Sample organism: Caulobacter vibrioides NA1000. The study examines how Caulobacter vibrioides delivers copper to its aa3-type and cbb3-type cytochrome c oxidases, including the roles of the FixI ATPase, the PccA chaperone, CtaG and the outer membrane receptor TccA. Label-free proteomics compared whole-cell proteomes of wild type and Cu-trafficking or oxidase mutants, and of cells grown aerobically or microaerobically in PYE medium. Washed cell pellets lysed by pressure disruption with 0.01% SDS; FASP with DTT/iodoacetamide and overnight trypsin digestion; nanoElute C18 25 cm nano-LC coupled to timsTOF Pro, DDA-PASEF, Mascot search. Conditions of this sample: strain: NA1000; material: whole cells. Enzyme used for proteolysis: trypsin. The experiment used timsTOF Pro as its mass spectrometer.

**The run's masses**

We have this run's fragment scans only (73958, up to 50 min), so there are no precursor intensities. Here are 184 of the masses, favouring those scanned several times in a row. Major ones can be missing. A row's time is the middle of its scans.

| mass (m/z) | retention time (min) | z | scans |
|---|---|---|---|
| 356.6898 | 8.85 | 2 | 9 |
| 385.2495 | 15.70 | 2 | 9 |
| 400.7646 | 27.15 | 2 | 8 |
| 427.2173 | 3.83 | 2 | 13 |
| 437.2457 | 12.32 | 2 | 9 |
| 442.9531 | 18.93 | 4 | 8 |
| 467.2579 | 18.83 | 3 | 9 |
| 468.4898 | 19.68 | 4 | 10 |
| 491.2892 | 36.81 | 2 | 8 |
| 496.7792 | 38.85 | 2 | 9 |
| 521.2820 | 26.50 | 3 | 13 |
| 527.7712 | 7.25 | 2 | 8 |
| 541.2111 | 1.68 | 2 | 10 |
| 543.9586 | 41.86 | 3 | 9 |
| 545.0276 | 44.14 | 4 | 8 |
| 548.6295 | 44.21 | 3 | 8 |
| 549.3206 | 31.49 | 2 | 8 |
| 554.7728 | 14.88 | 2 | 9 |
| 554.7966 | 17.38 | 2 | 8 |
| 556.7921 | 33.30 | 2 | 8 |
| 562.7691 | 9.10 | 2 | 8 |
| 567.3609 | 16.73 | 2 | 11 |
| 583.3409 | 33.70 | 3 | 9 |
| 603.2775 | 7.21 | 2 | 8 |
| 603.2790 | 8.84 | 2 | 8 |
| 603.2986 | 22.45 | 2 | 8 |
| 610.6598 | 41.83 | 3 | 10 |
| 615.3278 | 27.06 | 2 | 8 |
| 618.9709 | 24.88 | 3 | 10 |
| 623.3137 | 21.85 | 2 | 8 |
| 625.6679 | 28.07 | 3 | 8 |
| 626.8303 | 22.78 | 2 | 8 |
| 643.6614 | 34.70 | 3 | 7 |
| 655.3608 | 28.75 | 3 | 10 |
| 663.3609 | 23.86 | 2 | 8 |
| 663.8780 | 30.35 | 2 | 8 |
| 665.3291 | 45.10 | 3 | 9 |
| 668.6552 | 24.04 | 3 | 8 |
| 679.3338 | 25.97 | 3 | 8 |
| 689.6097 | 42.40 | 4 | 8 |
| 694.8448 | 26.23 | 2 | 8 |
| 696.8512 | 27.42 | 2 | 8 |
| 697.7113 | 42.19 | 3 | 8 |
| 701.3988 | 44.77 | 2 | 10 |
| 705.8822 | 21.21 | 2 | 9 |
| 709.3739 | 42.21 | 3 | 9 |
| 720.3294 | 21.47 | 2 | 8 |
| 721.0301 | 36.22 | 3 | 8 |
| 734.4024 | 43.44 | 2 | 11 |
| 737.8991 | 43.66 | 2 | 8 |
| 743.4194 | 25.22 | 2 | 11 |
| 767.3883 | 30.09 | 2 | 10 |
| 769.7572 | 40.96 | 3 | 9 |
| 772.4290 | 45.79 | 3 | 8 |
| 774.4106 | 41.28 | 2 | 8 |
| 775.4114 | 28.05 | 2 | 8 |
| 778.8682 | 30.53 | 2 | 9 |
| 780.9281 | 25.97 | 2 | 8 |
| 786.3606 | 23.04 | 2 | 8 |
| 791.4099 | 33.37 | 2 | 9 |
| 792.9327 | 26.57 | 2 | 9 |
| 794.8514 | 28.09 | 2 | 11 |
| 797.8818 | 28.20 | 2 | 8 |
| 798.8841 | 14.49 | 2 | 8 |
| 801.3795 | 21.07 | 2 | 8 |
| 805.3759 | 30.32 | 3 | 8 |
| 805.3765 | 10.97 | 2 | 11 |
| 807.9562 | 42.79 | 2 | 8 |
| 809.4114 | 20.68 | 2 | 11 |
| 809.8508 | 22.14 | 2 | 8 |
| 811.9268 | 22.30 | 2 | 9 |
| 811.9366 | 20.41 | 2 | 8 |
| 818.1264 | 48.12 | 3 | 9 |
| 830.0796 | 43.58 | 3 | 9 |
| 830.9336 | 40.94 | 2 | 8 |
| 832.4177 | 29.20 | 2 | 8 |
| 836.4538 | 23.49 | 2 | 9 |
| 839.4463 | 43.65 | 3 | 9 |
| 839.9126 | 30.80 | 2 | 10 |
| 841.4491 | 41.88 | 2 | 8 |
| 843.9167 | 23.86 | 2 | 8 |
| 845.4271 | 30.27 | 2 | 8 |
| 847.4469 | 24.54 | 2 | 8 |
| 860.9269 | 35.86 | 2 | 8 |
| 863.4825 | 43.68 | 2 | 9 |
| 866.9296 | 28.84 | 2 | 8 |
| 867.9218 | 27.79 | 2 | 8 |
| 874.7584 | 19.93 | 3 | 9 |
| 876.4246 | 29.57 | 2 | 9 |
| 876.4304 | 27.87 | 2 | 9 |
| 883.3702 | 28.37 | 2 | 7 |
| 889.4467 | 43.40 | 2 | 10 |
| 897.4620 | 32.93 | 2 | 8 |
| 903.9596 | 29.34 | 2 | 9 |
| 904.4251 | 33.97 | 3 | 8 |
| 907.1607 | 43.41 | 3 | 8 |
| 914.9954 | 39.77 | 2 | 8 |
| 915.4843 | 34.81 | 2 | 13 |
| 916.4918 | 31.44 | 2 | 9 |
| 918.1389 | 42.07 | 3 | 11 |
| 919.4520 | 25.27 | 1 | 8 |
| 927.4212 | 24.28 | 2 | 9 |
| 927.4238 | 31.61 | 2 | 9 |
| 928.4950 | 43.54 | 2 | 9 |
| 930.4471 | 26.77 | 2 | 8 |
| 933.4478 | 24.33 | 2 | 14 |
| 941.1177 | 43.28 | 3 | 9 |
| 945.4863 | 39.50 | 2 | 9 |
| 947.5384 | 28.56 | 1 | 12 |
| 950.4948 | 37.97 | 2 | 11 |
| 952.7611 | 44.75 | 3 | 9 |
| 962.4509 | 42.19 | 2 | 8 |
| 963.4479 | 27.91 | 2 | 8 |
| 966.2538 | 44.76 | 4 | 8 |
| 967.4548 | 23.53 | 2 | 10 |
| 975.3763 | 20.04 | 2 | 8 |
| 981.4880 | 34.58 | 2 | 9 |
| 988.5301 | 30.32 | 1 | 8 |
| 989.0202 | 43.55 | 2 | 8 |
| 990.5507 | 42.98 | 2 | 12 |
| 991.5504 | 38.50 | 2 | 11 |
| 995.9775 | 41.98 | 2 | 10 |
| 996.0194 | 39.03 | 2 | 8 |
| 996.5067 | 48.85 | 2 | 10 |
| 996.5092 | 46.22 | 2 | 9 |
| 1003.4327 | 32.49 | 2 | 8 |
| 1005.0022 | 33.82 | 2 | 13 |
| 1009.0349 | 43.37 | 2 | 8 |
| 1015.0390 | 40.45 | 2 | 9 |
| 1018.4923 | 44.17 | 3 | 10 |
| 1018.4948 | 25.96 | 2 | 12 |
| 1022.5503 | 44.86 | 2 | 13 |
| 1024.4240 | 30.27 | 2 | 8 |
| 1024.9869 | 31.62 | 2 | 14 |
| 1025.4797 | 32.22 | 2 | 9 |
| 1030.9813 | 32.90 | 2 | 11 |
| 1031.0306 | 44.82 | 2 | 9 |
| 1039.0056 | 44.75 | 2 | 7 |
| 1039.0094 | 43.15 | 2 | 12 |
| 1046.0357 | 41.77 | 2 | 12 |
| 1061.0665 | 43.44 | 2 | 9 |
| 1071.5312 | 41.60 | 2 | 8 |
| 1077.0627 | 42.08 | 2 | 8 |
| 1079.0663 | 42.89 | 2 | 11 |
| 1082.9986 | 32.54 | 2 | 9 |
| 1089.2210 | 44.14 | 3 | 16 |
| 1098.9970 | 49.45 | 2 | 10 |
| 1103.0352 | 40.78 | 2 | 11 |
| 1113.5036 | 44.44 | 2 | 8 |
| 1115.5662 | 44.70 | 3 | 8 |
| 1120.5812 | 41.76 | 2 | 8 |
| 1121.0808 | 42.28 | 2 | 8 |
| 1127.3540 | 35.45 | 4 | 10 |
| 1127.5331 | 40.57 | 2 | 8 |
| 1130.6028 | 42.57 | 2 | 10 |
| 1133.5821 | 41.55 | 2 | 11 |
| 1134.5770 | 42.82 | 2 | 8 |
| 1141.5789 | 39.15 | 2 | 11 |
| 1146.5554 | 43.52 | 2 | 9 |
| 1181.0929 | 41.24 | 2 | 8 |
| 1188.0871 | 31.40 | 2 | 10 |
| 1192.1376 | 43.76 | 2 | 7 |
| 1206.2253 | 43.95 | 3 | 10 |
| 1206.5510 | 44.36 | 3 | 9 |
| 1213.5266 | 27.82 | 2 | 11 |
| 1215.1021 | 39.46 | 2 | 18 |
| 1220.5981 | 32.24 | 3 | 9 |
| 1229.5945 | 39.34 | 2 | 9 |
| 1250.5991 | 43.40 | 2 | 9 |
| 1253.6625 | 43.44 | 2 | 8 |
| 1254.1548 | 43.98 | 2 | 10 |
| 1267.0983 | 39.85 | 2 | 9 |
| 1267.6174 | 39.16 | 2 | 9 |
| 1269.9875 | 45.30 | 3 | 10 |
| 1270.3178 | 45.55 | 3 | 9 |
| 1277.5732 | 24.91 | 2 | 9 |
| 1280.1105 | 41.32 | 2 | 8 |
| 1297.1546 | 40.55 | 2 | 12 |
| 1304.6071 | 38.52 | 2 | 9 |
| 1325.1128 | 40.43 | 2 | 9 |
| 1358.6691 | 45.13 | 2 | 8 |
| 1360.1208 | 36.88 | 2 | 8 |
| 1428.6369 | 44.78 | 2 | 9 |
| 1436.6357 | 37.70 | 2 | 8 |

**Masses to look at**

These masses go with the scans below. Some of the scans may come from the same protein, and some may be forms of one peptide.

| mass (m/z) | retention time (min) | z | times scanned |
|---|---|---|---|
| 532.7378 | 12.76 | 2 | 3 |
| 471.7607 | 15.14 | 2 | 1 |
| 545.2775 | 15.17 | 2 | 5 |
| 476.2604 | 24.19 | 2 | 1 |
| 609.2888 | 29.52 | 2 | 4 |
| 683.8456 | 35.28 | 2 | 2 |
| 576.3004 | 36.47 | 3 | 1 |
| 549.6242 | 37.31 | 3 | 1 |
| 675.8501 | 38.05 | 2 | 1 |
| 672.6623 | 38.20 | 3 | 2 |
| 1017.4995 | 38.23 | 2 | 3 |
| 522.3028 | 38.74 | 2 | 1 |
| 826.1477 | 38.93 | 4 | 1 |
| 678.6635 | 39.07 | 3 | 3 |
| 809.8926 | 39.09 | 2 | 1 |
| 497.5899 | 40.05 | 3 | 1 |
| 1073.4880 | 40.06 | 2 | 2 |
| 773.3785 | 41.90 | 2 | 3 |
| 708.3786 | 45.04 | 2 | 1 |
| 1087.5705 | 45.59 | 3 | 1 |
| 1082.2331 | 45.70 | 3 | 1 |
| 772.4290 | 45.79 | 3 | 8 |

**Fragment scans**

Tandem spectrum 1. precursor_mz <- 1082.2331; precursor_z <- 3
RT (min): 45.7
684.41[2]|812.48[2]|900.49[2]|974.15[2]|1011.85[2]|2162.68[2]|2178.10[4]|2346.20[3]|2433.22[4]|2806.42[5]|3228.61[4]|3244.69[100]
Best candidate: LVIGGPFQSPAPFMGPVIDAHAAAQVLAAQDR
Est. probability: 0.60
Matched peaks:
3244.69	precursor
2178.10	y21
2433.22	y24
2346.20	y23
812.48	b8
900.49	y8
684.41	b7

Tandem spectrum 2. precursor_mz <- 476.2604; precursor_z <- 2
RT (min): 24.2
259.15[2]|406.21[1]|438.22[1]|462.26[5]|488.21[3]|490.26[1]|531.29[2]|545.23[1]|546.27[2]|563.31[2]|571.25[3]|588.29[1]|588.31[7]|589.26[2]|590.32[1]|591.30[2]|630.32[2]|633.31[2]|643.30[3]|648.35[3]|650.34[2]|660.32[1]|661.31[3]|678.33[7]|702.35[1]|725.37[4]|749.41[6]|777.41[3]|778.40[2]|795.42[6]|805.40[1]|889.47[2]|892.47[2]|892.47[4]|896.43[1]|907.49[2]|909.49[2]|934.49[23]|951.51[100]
Best candidate: RFWTSVR
Est. probability: 0.90
Matched peaks:
951.51	precursor
678.33	b5
795.42	y6
749.41	a6
462.26	y4
648.35	y5
661.31	b5-NH3
777.41	b6
650.34	a5
563.31	a4
591.30	b4
490.26	b3
660.32	b5-H2O

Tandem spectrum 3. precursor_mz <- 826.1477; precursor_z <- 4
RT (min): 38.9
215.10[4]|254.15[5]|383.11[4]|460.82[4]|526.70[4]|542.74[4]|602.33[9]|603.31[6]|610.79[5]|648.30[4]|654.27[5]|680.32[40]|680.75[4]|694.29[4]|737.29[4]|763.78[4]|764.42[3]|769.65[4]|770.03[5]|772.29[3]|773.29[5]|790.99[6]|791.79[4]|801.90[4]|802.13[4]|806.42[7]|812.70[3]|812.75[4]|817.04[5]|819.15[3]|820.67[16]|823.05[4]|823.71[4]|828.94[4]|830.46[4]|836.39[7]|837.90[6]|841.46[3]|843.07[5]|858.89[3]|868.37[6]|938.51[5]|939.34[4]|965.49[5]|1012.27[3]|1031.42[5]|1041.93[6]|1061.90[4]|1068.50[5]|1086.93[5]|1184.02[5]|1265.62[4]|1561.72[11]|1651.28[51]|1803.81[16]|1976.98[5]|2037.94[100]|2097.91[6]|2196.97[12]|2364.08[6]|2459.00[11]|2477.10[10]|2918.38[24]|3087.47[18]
Best candidate: VDAVFGVHIGPGDPHELNYRPEGFYASSDR
Est. probability: 0.60
Matched peaks:
2037.94	y17
1651.28	precursor^2
3087.47	y28
1803.81	y15
1561.72	y13
2477.10	y22
837.90	y14^2
2364.08	y21
938.51	b9

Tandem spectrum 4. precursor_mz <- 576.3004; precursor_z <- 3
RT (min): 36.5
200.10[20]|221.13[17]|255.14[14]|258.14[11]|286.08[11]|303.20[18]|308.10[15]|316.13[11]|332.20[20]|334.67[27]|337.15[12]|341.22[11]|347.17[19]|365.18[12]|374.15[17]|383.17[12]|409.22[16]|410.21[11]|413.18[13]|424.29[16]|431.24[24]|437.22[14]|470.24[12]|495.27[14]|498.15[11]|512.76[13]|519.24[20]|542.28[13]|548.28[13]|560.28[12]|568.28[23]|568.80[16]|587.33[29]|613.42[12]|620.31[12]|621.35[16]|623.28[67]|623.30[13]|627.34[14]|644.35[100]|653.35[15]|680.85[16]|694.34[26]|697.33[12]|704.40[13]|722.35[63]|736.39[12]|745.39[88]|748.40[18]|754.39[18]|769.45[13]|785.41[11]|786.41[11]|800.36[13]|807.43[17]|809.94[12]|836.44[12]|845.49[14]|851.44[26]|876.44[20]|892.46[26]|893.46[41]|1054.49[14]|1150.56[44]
Best candidate: HEALDGVLFTGGVQAGR
Est. probability: 0.90
Matched peaks:
644.35	y7
745.39	y8
623.28	b6
722.35	b7
587.33	y6
892.46	y9
431.24	y4
409.22	b8-H2O^2
542.28	b10^2
786.41	y16-H2O^2

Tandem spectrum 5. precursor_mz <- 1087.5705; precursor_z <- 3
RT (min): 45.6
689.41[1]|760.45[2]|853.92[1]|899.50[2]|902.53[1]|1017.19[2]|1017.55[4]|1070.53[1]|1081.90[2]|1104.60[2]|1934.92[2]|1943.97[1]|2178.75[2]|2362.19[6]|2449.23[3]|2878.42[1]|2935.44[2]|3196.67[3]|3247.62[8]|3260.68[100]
Best candidate: LVIGGPFQSPAPFM(ox)GPVIDAHAAAQVLAAQDR
Est. probability: 0.60
Matched peaks:
3260.68	precursor
2362.19	y23
2449.23	y24
2935.44	y29
899.50	b9
1081.90	precursor-NH3^3
2878.42	y28

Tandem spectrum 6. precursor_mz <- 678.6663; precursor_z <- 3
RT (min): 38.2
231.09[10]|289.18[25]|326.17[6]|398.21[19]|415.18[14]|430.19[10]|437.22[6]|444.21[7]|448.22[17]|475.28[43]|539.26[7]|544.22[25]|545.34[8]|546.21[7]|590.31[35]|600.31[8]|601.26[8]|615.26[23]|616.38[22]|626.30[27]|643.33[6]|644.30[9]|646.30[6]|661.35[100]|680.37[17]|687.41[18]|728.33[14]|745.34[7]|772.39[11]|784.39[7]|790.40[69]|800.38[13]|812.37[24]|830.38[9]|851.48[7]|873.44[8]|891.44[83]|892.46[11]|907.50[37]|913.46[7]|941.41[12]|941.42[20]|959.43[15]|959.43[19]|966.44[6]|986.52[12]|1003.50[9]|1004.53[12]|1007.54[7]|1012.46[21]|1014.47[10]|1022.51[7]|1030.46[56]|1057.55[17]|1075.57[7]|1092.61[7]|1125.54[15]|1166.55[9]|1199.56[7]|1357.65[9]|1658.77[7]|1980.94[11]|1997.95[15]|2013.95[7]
Best candidate: ETGKPMWEALTEADSVAAK
Est. probability: 0.99
Matched peaks:
661.35	y7
891.44	y9
790.40	y8
1030.46	b9
475.28	y5
590.31	y6
626.30	b6-H2O
289.18	y3
544.22	int. PMWE
812.37	b7-H2O
615.26	int. PMWEA
1012.46	b9-H2O
941.42	b8-H2O
398.21	b4-H2O
1057.55	y11-H2O
959.43	b8
1125.54	b10-H2O
415.18	int. PMW
986.52	y10-H2O
1004.53	y10
772.39	y8-H2O
231.09	b2
644.30	b6
830.38	b7
873.44	y9-H2O
1075.57	y11
643.33	y7-H2O
437.22	y9-H2O^2

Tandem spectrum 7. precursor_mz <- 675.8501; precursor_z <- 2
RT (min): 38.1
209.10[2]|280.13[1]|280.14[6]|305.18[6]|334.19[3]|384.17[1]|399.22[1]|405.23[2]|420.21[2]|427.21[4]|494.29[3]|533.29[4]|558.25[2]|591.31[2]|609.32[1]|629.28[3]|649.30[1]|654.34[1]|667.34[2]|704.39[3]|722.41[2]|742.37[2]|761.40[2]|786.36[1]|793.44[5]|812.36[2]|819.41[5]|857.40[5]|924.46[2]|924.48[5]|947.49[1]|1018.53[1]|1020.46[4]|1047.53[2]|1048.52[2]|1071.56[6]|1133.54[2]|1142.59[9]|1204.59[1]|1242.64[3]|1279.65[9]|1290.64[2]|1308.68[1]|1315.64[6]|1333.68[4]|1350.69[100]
Best candidate: AHAFMALDYLAK
Est. probability: 0.99
Matched peaks:
1350.69	precursor
1142.59	y10
1279.65	y11
1071.56	y9
280.14	b3
924.48	y8
857.40	b8
793.44	y7
427.21	b4
1020.46	b9
494.29	y4
629.28	b6
704.39	y6-H2O
722.41	y6
591.31	y5-H2O
209.10	b2
558.25	b5
742.37	b7
667.34	precursor-NH3^2
1133.54	b10
609.32	y5
399.22	a4
1204.59	b11

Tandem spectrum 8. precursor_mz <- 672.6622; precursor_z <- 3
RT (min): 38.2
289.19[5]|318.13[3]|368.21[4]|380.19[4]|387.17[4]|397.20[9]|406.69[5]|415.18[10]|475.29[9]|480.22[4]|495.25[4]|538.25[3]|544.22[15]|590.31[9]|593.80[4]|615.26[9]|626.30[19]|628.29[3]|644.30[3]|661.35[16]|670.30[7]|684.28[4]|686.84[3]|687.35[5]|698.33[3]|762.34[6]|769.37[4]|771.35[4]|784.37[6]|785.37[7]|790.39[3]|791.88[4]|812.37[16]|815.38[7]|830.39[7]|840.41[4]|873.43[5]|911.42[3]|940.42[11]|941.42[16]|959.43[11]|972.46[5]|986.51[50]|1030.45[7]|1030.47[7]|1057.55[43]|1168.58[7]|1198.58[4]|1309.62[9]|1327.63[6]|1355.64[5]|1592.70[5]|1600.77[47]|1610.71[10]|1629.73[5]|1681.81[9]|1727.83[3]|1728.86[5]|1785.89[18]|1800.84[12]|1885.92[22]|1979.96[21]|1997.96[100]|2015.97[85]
Compared with scan 6, the neutral mass is about 18.01 Da lighter. The peaks in common include scan 6's b7, b8, b9, y3, y5, y6, y7 and y8. Shifted by that mass: scan 6's y9 to 873.43, y10 to 986.51, y11 to 1057.55.
Best candidate: ETGKPMWEALT(-h2o)EADSVAAK
Est. probability: 0.85
Matched peaks:
2015.97	precursor
986.51	y10
1600.77	y15
1057.55	y11
626.30	b6-H2O
1785.89	y17
661.35	y7
812.37	b7-H2O
941.42	b8-H2O
544.22	int. PMWE
959.43	b8
1610.71	b15-H2O
415.18	int. PMW
475.29	y5
590.31	y6
615.26	int. PMWEA
830.39	b7
1030.47	b9
1168.58	y12-H2O
762.34	b14-H2O^2
1327.63	a12
873.43	y9
406.69	b7-H2O^2
1355.64	b12
289.19	y3
1728.86	y16
480.22	b8^2
495.25	b5-H2O
771.35	b14^2
387.17	int. WEA
593.80	y12^2
791.88	y15-H2O^2
318.13	int. MW
790.39	y8
644.30	b6
686.84	y13^2

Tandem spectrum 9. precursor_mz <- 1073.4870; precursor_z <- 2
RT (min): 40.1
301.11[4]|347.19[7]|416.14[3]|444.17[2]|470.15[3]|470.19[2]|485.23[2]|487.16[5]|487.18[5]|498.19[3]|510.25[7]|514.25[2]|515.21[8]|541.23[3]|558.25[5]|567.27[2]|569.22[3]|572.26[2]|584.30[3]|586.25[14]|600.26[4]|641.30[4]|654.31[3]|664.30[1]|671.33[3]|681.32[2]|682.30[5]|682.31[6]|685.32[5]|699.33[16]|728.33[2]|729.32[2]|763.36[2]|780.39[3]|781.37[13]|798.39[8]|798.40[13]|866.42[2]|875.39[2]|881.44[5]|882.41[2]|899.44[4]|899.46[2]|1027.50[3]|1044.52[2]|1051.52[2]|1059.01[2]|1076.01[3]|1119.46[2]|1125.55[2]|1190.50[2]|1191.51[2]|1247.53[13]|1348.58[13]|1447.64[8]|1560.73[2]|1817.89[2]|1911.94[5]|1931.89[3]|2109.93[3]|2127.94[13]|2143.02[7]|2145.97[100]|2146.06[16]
Best candidate: VDDNAALVTGAEDFSMYAEK
Est. probability: 0.99
Matched peaks:
2145.97	precursor
699.33	b7
586.25	b6
1348.58	y12
1247.53	y11
781.37	b8-NH3
798.40	b8
515.21	b5
1447.64	y13
347.19	y3
510.25	y4
682.30	b7-NH3
881.44	b9-H2O
558.25	a6
899.44	b9
641.30	y5
301.11	int. DNA
416.14	int. DDNA
569.22	b6-NH3
671.33	a7
1931.89	y18
498.19	b5-NH3
1027.50	b11
780.39	b8-H2O
728.33	y6
1119.46	y9
875.39	y7
1191.51	y10 13C
444.17	b4
1190.50	y10
882.41	b9-NH3
1560.73	y14
681.32	b7-H2O

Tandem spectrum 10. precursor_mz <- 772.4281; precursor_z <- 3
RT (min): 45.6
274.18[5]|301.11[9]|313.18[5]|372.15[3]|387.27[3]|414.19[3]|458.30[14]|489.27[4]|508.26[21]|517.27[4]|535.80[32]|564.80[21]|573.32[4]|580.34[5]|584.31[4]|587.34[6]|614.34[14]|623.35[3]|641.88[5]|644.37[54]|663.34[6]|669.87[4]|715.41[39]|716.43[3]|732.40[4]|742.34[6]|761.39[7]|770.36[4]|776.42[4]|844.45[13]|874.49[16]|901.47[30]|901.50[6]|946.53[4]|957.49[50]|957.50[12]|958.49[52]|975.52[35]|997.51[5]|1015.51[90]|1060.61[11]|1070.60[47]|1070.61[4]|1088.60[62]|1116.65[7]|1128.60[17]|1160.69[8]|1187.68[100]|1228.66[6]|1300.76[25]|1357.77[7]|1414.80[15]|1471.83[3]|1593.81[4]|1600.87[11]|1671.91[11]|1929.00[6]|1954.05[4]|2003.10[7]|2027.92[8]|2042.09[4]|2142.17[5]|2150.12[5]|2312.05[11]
Best candidate: AAGLPDHVLTIVIGGGEAGEALVR
Est. probability: 0.99
Matched peaks:
1187.68	b12
1015.51	y11
1088.60	b11
644.37	y6
958.49	y10
1070.60	b11-H2O
715.41	y7
975.52	b10
535.80	b11-H2O^2
901.47	y9
1300.76	b13
508.26	y11^2
564.80	y12^2
1128.60	y12
874.49	b9
1414.80	b15
614.34	y13^2
458.30	y4
844.45	y8
957.50	b10-H2O
1671.91	b18
1060.61	a11
1600.87	b17
301.11	int. GGGE
761.39	b8
1357.77	b14
2003.10	y20
1929.00	b21
587.34	y5
663.34	int. PDHVLT
274.18	y2
313.18	b4
641.88	b13-H2O^2
997.51	y11-H2O
2042.09	b22
387.27	y3
1471.83	b16

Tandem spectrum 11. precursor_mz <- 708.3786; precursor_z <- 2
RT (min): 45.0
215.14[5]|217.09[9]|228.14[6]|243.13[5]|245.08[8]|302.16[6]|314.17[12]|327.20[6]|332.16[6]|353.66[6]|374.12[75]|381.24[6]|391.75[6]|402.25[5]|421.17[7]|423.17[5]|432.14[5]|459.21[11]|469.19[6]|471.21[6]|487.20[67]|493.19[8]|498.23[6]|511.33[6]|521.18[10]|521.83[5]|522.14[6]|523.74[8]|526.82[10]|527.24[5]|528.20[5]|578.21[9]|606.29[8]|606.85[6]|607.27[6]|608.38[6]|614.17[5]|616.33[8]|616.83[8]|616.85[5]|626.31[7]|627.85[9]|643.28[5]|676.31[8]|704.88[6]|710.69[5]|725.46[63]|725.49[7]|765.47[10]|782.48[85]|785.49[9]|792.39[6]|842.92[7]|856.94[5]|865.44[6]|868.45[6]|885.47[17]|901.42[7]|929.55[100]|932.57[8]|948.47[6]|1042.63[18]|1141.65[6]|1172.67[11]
Best candidate: DEEIFGPLLQVR
Est. probability: 0.99
Matched peaks:
929.55	y8
782.48	y7
374.12	b3
487.20	b4
725.46	y6
1042.63	y9
765.47	y7-NH3
245.08	b2
901.42	b8
228.14	int. QV
391.75	y7^2
469.19	b4-H2O
521.83	y9^2
402.25	y3

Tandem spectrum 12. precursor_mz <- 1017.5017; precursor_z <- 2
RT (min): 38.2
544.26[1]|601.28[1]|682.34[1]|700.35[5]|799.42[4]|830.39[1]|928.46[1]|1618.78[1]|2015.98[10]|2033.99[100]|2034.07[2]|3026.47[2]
Best candidate: ETGKPMWEALTEADSVAAK
Est. probability: 0.60
Matched peaks:
2033.99	precursor
1618.78	y15
830.39	b7

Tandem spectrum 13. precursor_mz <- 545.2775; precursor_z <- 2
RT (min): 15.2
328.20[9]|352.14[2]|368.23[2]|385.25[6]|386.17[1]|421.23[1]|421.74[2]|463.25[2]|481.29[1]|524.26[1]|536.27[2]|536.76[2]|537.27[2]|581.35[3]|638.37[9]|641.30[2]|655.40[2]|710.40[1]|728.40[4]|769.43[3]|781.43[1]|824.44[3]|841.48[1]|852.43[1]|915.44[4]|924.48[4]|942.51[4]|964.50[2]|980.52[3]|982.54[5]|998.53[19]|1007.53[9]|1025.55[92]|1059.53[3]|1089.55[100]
Best candidate: M(ox)TADGGRPLR
Est. probability: 0.99
Matched peaks:
1089.55	precursor
638.37	y6-NH3
328.20	y6^2
385.25	y3
915.44	b9
942.51	y9
824.44	y8-NH3
581.35	y5-NH3
536.76	precursor-NH3^2
368.23	y3-NH3
655.40	y6
536.27	precursor-H2O^2
463.25	y9-NH3^2
641.30	b7-CH4SO
421.23	y8^2
841.48	y8

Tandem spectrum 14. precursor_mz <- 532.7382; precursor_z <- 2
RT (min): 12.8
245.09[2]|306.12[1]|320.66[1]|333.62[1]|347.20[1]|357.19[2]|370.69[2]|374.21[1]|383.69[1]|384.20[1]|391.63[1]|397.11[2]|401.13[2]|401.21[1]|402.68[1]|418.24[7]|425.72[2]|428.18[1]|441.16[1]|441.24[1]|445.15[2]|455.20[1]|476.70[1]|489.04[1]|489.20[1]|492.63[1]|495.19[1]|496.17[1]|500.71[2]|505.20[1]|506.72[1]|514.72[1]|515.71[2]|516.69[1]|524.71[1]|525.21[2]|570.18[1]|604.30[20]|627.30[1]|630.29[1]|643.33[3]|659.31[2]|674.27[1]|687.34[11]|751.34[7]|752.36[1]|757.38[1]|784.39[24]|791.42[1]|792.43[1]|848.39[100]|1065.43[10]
Best candidate: SEPM(ox)ADATAR
Est. probability: 0.99
Matched peaks:
848.39	y8
784.39	y8-CH4SO
604.30	y6
687.34	y7-CH4SO
418.24	y4
751.34	y7
401.21	y4-NH3
347.20	y3

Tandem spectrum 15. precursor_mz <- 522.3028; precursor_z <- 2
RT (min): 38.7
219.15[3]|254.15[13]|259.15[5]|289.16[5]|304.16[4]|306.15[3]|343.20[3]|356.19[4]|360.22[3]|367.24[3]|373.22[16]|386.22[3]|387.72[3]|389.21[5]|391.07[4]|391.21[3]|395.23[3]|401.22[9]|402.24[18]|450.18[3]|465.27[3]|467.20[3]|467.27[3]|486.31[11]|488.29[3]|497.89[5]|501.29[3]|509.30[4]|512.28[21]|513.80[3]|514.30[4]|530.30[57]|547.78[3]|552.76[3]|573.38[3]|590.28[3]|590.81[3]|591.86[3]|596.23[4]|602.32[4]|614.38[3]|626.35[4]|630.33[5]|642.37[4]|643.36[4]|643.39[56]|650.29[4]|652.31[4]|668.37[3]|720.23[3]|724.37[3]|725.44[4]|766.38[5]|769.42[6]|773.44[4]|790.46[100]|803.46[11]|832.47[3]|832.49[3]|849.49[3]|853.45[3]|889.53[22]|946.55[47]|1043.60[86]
Best candidate: PGVFIQLGGR
Est. probability: 0.99
Matched peaks:
790.46	y7
1043.60	precursor
530.30	y5
643.39	y6
946.55	y9
889.53	y8
402.24	y4
373.22	a4
254.15	b3
486.31	a5
401.22	b4
289.16	y3
773.44	y7-NH3
642.37	b6
514.30	b5
626.35	y6-NH3
304.16	int. GVF
513.80	precursor-NH3^2
488.29	int. VFIQ

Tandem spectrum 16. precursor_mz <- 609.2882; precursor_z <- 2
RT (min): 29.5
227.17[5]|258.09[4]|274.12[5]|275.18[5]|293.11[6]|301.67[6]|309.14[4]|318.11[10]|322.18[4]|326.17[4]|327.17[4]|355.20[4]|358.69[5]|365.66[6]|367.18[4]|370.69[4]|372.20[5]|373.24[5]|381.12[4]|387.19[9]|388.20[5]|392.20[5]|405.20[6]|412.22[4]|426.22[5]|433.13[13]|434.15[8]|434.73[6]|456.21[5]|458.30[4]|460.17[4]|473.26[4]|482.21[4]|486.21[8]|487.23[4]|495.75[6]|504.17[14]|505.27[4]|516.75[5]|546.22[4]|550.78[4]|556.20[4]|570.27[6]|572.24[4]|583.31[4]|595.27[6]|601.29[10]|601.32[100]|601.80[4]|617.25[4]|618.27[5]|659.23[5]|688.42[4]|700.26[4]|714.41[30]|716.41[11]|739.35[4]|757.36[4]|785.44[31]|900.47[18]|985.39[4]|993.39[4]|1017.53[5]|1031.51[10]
Best candidate: ADMDALPVEEK
Est. probability: 0.99
Matched peaks:
601.32	y5
785.44	y7
714.41	y6
900.47	y8
504.17	b5
433.13	b4
318.11	b3
1031.51	y9
387.19	y3-H2O
405.20	y3
583.31	y5-H2O
617.25	b6

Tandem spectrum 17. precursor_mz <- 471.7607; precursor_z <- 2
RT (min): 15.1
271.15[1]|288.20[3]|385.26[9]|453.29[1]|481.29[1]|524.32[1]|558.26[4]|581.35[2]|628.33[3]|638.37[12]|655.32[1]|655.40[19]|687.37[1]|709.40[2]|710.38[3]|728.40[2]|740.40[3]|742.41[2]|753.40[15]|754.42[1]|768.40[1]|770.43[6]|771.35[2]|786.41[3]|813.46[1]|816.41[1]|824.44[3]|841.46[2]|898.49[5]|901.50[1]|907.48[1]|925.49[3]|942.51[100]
Against scan 13, this peptide measures about 147.03 Da lighter. The peaks in common include scan 13's y3, y6 and y8. Shifted by that mass: scan 13's b9 to 768.40 (b8 here).
Best candidate: TADGGRPLR
Est. probability: 0.99
Matched peaks:
942.51	precursor
655.40	y6
753.40	y7-NH3
638.37	y6-NH3
385.26	y3
770.43	y7
558.26	b6
824.44	y8-NH3
288.20	y2
740.40	a8
841.46	y8
581.35	y5-NH3
271.15	int. GGR
768.40	b8
655.32	b7

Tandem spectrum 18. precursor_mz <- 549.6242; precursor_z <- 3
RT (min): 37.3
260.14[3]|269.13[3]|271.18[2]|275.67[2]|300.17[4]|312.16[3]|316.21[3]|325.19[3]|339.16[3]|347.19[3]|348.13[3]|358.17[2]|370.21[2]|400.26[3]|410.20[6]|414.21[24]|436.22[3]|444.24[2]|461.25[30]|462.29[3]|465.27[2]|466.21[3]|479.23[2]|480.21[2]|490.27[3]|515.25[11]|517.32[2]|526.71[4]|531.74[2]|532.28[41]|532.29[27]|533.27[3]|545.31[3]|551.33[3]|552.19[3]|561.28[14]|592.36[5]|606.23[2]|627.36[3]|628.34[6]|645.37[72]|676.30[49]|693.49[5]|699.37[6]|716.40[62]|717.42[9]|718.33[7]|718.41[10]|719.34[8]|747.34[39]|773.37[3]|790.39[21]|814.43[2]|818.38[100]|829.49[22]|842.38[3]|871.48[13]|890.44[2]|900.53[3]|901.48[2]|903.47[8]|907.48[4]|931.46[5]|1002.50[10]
Best candidate: RAADFDAALALANATR
Est. probability: 0.99
Matched peaks:
818.38	b8
645.37	y6
716.40	y7
676.30	b6
532.28	y5
747.34	b7
461.25	y4
414.21	b4
829.49	y8
790.39	a8
561.28	b5
515.25	y5-NH3
1002.50	b10
719.34	a7
903.47	a9
628.34	y6-NH3
699.37	y7-NH3
931.46	b9
627.36	y6-H2O
900.53	y9
370.21	int. ALAN
358.17	int. ANAT

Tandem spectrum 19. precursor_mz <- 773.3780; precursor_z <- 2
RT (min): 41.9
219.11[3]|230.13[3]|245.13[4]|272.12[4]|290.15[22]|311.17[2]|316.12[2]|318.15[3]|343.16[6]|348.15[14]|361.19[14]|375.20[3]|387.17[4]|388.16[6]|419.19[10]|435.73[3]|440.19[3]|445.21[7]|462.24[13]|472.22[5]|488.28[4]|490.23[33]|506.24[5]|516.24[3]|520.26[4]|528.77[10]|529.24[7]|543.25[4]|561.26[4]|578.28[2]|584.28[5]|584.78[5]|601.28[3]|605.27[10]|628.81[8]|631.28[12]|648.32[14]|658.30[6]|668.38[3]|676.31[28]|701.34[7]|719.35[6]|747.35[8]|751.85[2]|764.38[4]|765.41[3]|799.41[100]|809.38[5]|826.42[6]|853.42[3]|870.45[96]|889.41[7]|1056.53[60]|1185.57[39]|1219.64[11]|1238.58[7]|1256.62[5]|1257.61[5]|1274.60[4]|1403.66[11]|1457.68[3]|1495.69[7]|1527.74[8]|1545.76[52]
Best candidate: AAFAEWAMT(-h2o)PLAER
Est. probability: 0.85
Matched peaks:
799.41	y7
870.45	y8
1056.53	y9
1545.76	precursor
1185.57	y10
490.23	b5
676.31	b6
290.15	b3
348.15	int. FAE
361.19	b4
462.24	a5
1403.66	y12
528.77	y9^2
419.19	int. AFAE
628.81	y11^2
747.35	b7
1238.58	y11-H2O
719.35	a7
658.30	b6-H2O
584.78	y10-NH3^2
584.28	y10-H2O^2
1257.61	y11 13C
1256.62	y11
472.22	b5-H2O
387.17	int. AEW
520.26	y9-NH3^2
488.28	y4
764.38	precursor-H2O^2
375.20	y3
853.42	y8-NH3
668.38	y6
435.73	y8^2
1457.68	y13-NH3

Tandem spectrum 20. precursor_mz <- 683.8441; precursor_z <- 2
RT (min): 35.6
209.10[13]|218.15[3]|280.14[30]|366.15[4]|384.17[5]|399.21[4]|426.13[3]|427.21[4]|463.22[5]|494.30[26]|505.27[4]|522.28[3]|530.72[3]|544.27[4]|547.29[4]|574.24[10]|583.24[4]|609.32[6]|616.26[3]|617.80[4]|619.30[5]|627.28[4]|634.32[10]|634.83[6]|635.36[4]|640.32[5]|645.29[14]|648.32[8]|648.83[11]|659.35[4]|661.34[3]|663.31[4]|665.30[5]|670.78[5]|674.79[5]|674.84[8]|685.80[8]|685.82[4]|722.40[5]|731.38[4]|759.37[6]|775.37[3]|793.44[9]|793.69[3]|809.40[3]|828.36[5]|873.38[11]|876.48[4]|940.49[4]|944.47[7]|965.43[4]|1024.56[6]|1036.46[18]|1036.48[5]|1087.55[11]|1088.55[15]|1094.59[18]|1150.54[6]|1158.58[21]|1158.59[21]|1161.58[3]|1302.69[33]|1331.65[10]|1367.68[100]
Relative to scan 7, the neutral mass is about 15.99 Da heavier. The peaks in common include scan 7's b2, b3, b4, y4, y5, y6 and y7. Shifted by that mass: scan 7's b5 to 574.24, b6 to 645.29, b8 to 873.38, b9 to 1036.46, y8 to 940.49.
Best candidate: AHAFM(ox)ALDYLAK
Est. probability: 0.99
Matched peaks:
280.14	b3
494.30	y4
1158.58	y10
1094.59	y10-CH4SO
1036.46	b9
645.29	b6
209.10	b2
873.38	b8
1087.55	y9
574.24	b5
793.44	y7
674.84	precursor-H2O^2
648.32	y11^2
609.32	y5
722.40	y6
505.27	int. LDYL
399.21	a4
427.21	b4
940.49	y8
627.28	b6-H2O
366.15	int. AFM(ox)
544.27	y9^2
876.48	y8-CH4SO
218.15	y2

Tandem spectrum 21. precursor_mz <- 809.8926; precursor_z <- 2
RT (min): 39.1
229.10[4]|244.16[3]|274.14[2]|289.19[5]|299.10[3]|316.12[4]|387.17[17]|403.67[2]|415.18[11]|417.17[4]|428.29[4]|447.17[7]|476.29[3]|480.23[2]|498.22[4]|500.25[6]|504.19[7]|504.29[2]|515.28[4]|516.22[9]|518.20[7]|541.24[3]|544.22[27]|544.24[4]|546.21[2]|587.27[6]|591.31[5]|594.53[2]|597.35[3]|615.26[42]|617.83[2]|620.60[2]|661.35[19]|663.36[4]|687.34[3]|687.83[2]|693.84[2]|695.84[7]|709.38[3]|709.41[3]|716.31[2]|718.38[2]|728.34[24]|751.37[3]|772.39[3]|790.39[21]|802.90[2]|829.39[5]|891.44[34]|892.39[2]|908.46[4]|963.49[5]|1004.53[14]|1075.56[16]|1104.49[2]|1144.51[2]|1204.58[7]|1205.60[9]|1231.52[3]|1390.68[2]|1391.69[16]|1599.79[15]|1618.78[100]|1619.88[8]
Against scan 6, the neutral mass is about 415.21 Da lighter. Shared peaks include that scan's y3, y7, y8, y9, y10 and y11. Moved by the same mass: that scan's b6 to 229.10 (b2 here), b8 to 544.22 (b4 here), b9 to 615.26 (b5 here).
Best candidate: PMWEALTEADSVAAK
Est. probability: 0.99
Matched peaks:
1618.78	precursor
615.26	b5
891.44	y9
544.22	b4
728.34	b6
790.39	y8
661.35	y7
387.17	int. WEA
1075.56	y11
1004.53	y10
415.18	b3
516.22	a4
518.20	int. MWEA
695.84	y13^2
1204.58	y12
829.39	b7
289.19	y3
229.10	b2
687.34	y13-NH3^2
772.39	y8-H2O
1231.52	b11
1144.51	b10
1390.68	y13

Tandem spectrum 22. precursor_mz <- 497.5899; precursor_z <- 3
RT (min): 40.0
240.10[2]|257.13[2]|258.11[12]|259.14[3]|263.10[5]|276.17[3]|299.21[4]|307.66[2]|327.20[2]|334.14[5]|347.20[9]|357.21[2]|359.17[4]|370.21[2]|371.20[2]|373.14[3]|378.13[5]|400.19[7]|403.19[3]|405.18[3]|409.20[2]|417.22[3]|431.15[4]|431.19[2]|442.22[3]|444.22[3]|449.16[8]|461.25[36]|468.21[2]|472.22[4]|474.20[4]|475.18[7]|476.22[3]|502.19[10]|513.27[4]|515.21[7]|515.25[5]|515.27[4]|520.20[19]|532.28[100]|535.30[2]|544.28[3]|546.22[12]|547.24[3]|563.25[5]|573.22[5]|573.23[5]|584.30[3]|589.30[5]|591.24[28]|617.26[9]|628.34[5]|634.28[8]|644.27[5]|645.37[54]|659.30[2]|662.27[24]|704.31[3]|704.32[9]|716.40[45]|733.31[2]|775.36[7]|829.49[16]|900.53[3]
Relative to scan 18, this peptide measures about 156.10 Da lighter. Shared peaks include that scan's y4, y5, y6, y7, y8 and y9. Shifted by that mass: that scan's b4 to 258.11 (b3 here), b5 to 405.18 (b4 here), b6 to 520.20 (b5 here), b7 to 591.24 (b6 here), b8 to 662.27 (b7 here).
Best candidate: AADFDAALALANATR
Est. probability: 0.99
Matched peaks:
532.28	y5
645.37	y6
716.40	y7
461.25	y4
591.24	b6
662.27	b7
520.20	b5
829.49	y8
258.11	b3
502.19	b5-H2O
347.20	y3
449.16	int. ADFD
634.28	a7
775.36	b8
263.10	int. DF
378.13	int. DFD
563.25	a6
644.27	b7-H2O
628.34	y6-NH3
515.25	y5-NH3
573.23	b6-H2O
405.18	b4
276.17	y2
444.22	y4-NH3
900.53	y9
259.14	y2-NH3
327.20	int. AALA
370.21	int. ALAN
240.10	b3-H2O

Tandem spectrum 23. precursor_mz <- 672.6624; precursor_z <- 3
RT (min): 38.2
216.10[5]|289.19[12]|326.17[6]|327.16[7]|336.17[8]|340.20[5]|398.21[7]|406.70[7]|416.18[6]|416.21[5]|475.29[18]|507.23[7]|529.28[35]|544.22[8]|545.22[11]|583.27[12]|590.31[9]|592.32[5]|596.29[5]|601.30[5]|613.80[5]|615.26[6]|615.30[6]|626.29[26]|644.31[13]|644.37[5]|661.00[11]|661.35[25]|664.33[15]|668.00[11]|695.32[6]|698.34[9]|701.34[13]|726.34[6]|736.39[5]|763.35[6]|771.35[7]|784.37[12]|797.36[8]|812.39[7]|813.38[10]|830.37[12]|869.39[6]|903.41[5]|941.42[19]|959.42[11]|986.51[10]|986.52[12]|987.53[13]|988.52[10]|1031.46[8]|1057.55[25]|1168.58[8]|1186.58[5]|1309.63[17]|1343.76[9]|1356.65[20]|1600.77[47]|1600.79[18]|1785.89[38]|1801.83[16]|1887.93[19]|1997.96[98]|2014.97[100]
Same precursor as scan 8 and at about the same time. Shared peaks include that scan's y3, y5, y6, y7, y10, y11, y15 and y17.
Best candidate: ETGKPMWEALT(-h2o)EADSVAAK
Est. probability: 0.75
Other possibilities: ETGKPMWEALTE(-h2o)ADSVAAK, probability 0.10
Matched peaks (best match):
1600.77	y15
1785.89	y17
529.28	y11^2
626.29	b6-H2O
661.35	y7
1057.55	y11
941.42	b8-H2O
475.29	y5
644.31	b6
830.37	b7
986.52	y10
289.19	y3
959.42	b8
590.31	y6
544.22	int. PMWE
1168.58	y12-H2O
398.21	b4-H2O
812.39	b7-H2O
507.23	b9-NH3^2
771.35	b14^2
406.70	b7-H2O^2
615.26	int. PMWEA
326.17	int. LT(-h2o)E
1186.58	y12
416.21	b4
613.80	b11^2

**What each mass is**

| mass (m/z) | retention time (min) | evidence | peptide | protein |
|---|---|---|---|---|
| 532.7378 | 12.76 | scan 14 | SEPM(ox)ADATAR | astD1 |
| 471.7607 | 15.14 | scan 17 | TADGGRPLR | astD1 |
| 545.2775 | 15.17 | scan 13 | M(ox)TADGGRPLR | astD1 |
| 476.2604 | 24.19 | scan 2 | RFWTSVR | astD1 |
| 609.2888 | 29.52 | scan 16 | ADMDALPVEEK | N-acyl-L-amino acid amidohydrolase (A0A0H3C9C6) |
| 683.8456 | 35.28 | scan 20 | AHAFM(ox)ALDYLAK | N-acyl-L-amino acid amidohydrolase (A0A0H3C9C6) |
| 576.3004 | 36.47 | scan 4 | HEALDGVLFTGGVQAGR | astD1 |
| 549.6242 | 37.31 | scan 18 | RAADFDAALALANATR | astD1 |
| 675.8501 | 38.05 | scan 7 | AHAFMALDYLAK | N-acyl-L-amino acid amidohydrolase (A0A0H3C9C6) |
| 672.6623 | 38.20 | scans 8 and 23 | ETGKPMWEALT(-h2o)EADSVAAK | astD1 |
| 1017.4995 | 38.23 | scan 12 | ETGKPMWEALTEADSVAAK (uncertain) | astD1, if the peptide is right |
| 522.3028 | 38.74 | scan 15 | PGVFIQLGGR | N-acyl-L-amino acid amidohydrolase (A0A0H3C9C6) |
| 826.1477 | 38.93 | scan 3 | VDAVFGVHIGPGDPHELNYRPEGFYASSDR (uncertain) | N-acyl-L-amino acid amidohydrolase (A0A0H3C9C6), if the peptide is right |
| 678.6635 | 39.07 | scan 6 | ETGKPMWEALTEADSVAAK | astD1 |
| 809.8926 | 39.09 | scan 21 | PMWEALTEADSVAAK | astD1 |
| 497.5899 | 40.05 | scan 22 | AADFDAALALANATR | astD1 |
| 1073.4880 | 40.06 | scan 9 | VDDNAALVTGAEDFSMYAEK | N-acyl-L-amino acid amidohydrolase (A0A0H3C9C6) |
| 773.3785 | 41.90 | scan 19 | AAFAEWAMT(-h2o)PLAER | astD1 |
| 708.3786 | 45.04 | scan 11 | DEEIFGPLLQVR | astD1 |
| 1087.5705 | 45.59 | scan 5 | LVIGGPFQSPAPFM(ox)GPVIDAHAAAQVLAAQDR (uncertain) | astD1, if the peptide is right |
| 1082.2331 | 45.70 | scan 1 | LVIGGPFQSPAPFMGPVIDAHAAAQVLAAQDR (uncertain) | astD1, if the peptide is right |
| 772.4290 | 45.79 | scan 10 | AAGLPDHVLTIVIGGGEAGEALVR | astD1 |

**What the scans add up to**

- Scans 2, 4, 6, 8, 10, 11, 13, 14, 17, 18, 19, 21, 22 and 23: 12 peptides of N-succinylglutamate 5-semialdehyde dehydrogenase 1 (astD1, Q9AAL5). These scans cover residues 37-50, 75-93, 109-118, 175-215, 326-335, 361-388 and 405-411 of its 472 residues. Scans 1, 5 and 12 may belong here too.
- Scans 7, 9, 15, 16 and 20: 4 peptides of N-acyl-L-amino acid amidohydrolase (CCNA_02540, A0A0H3C9C6). These scans cover residues 101-111, 360-379, 381-390 and 420-431 of its 432 residues. Scan 3 may belong here too.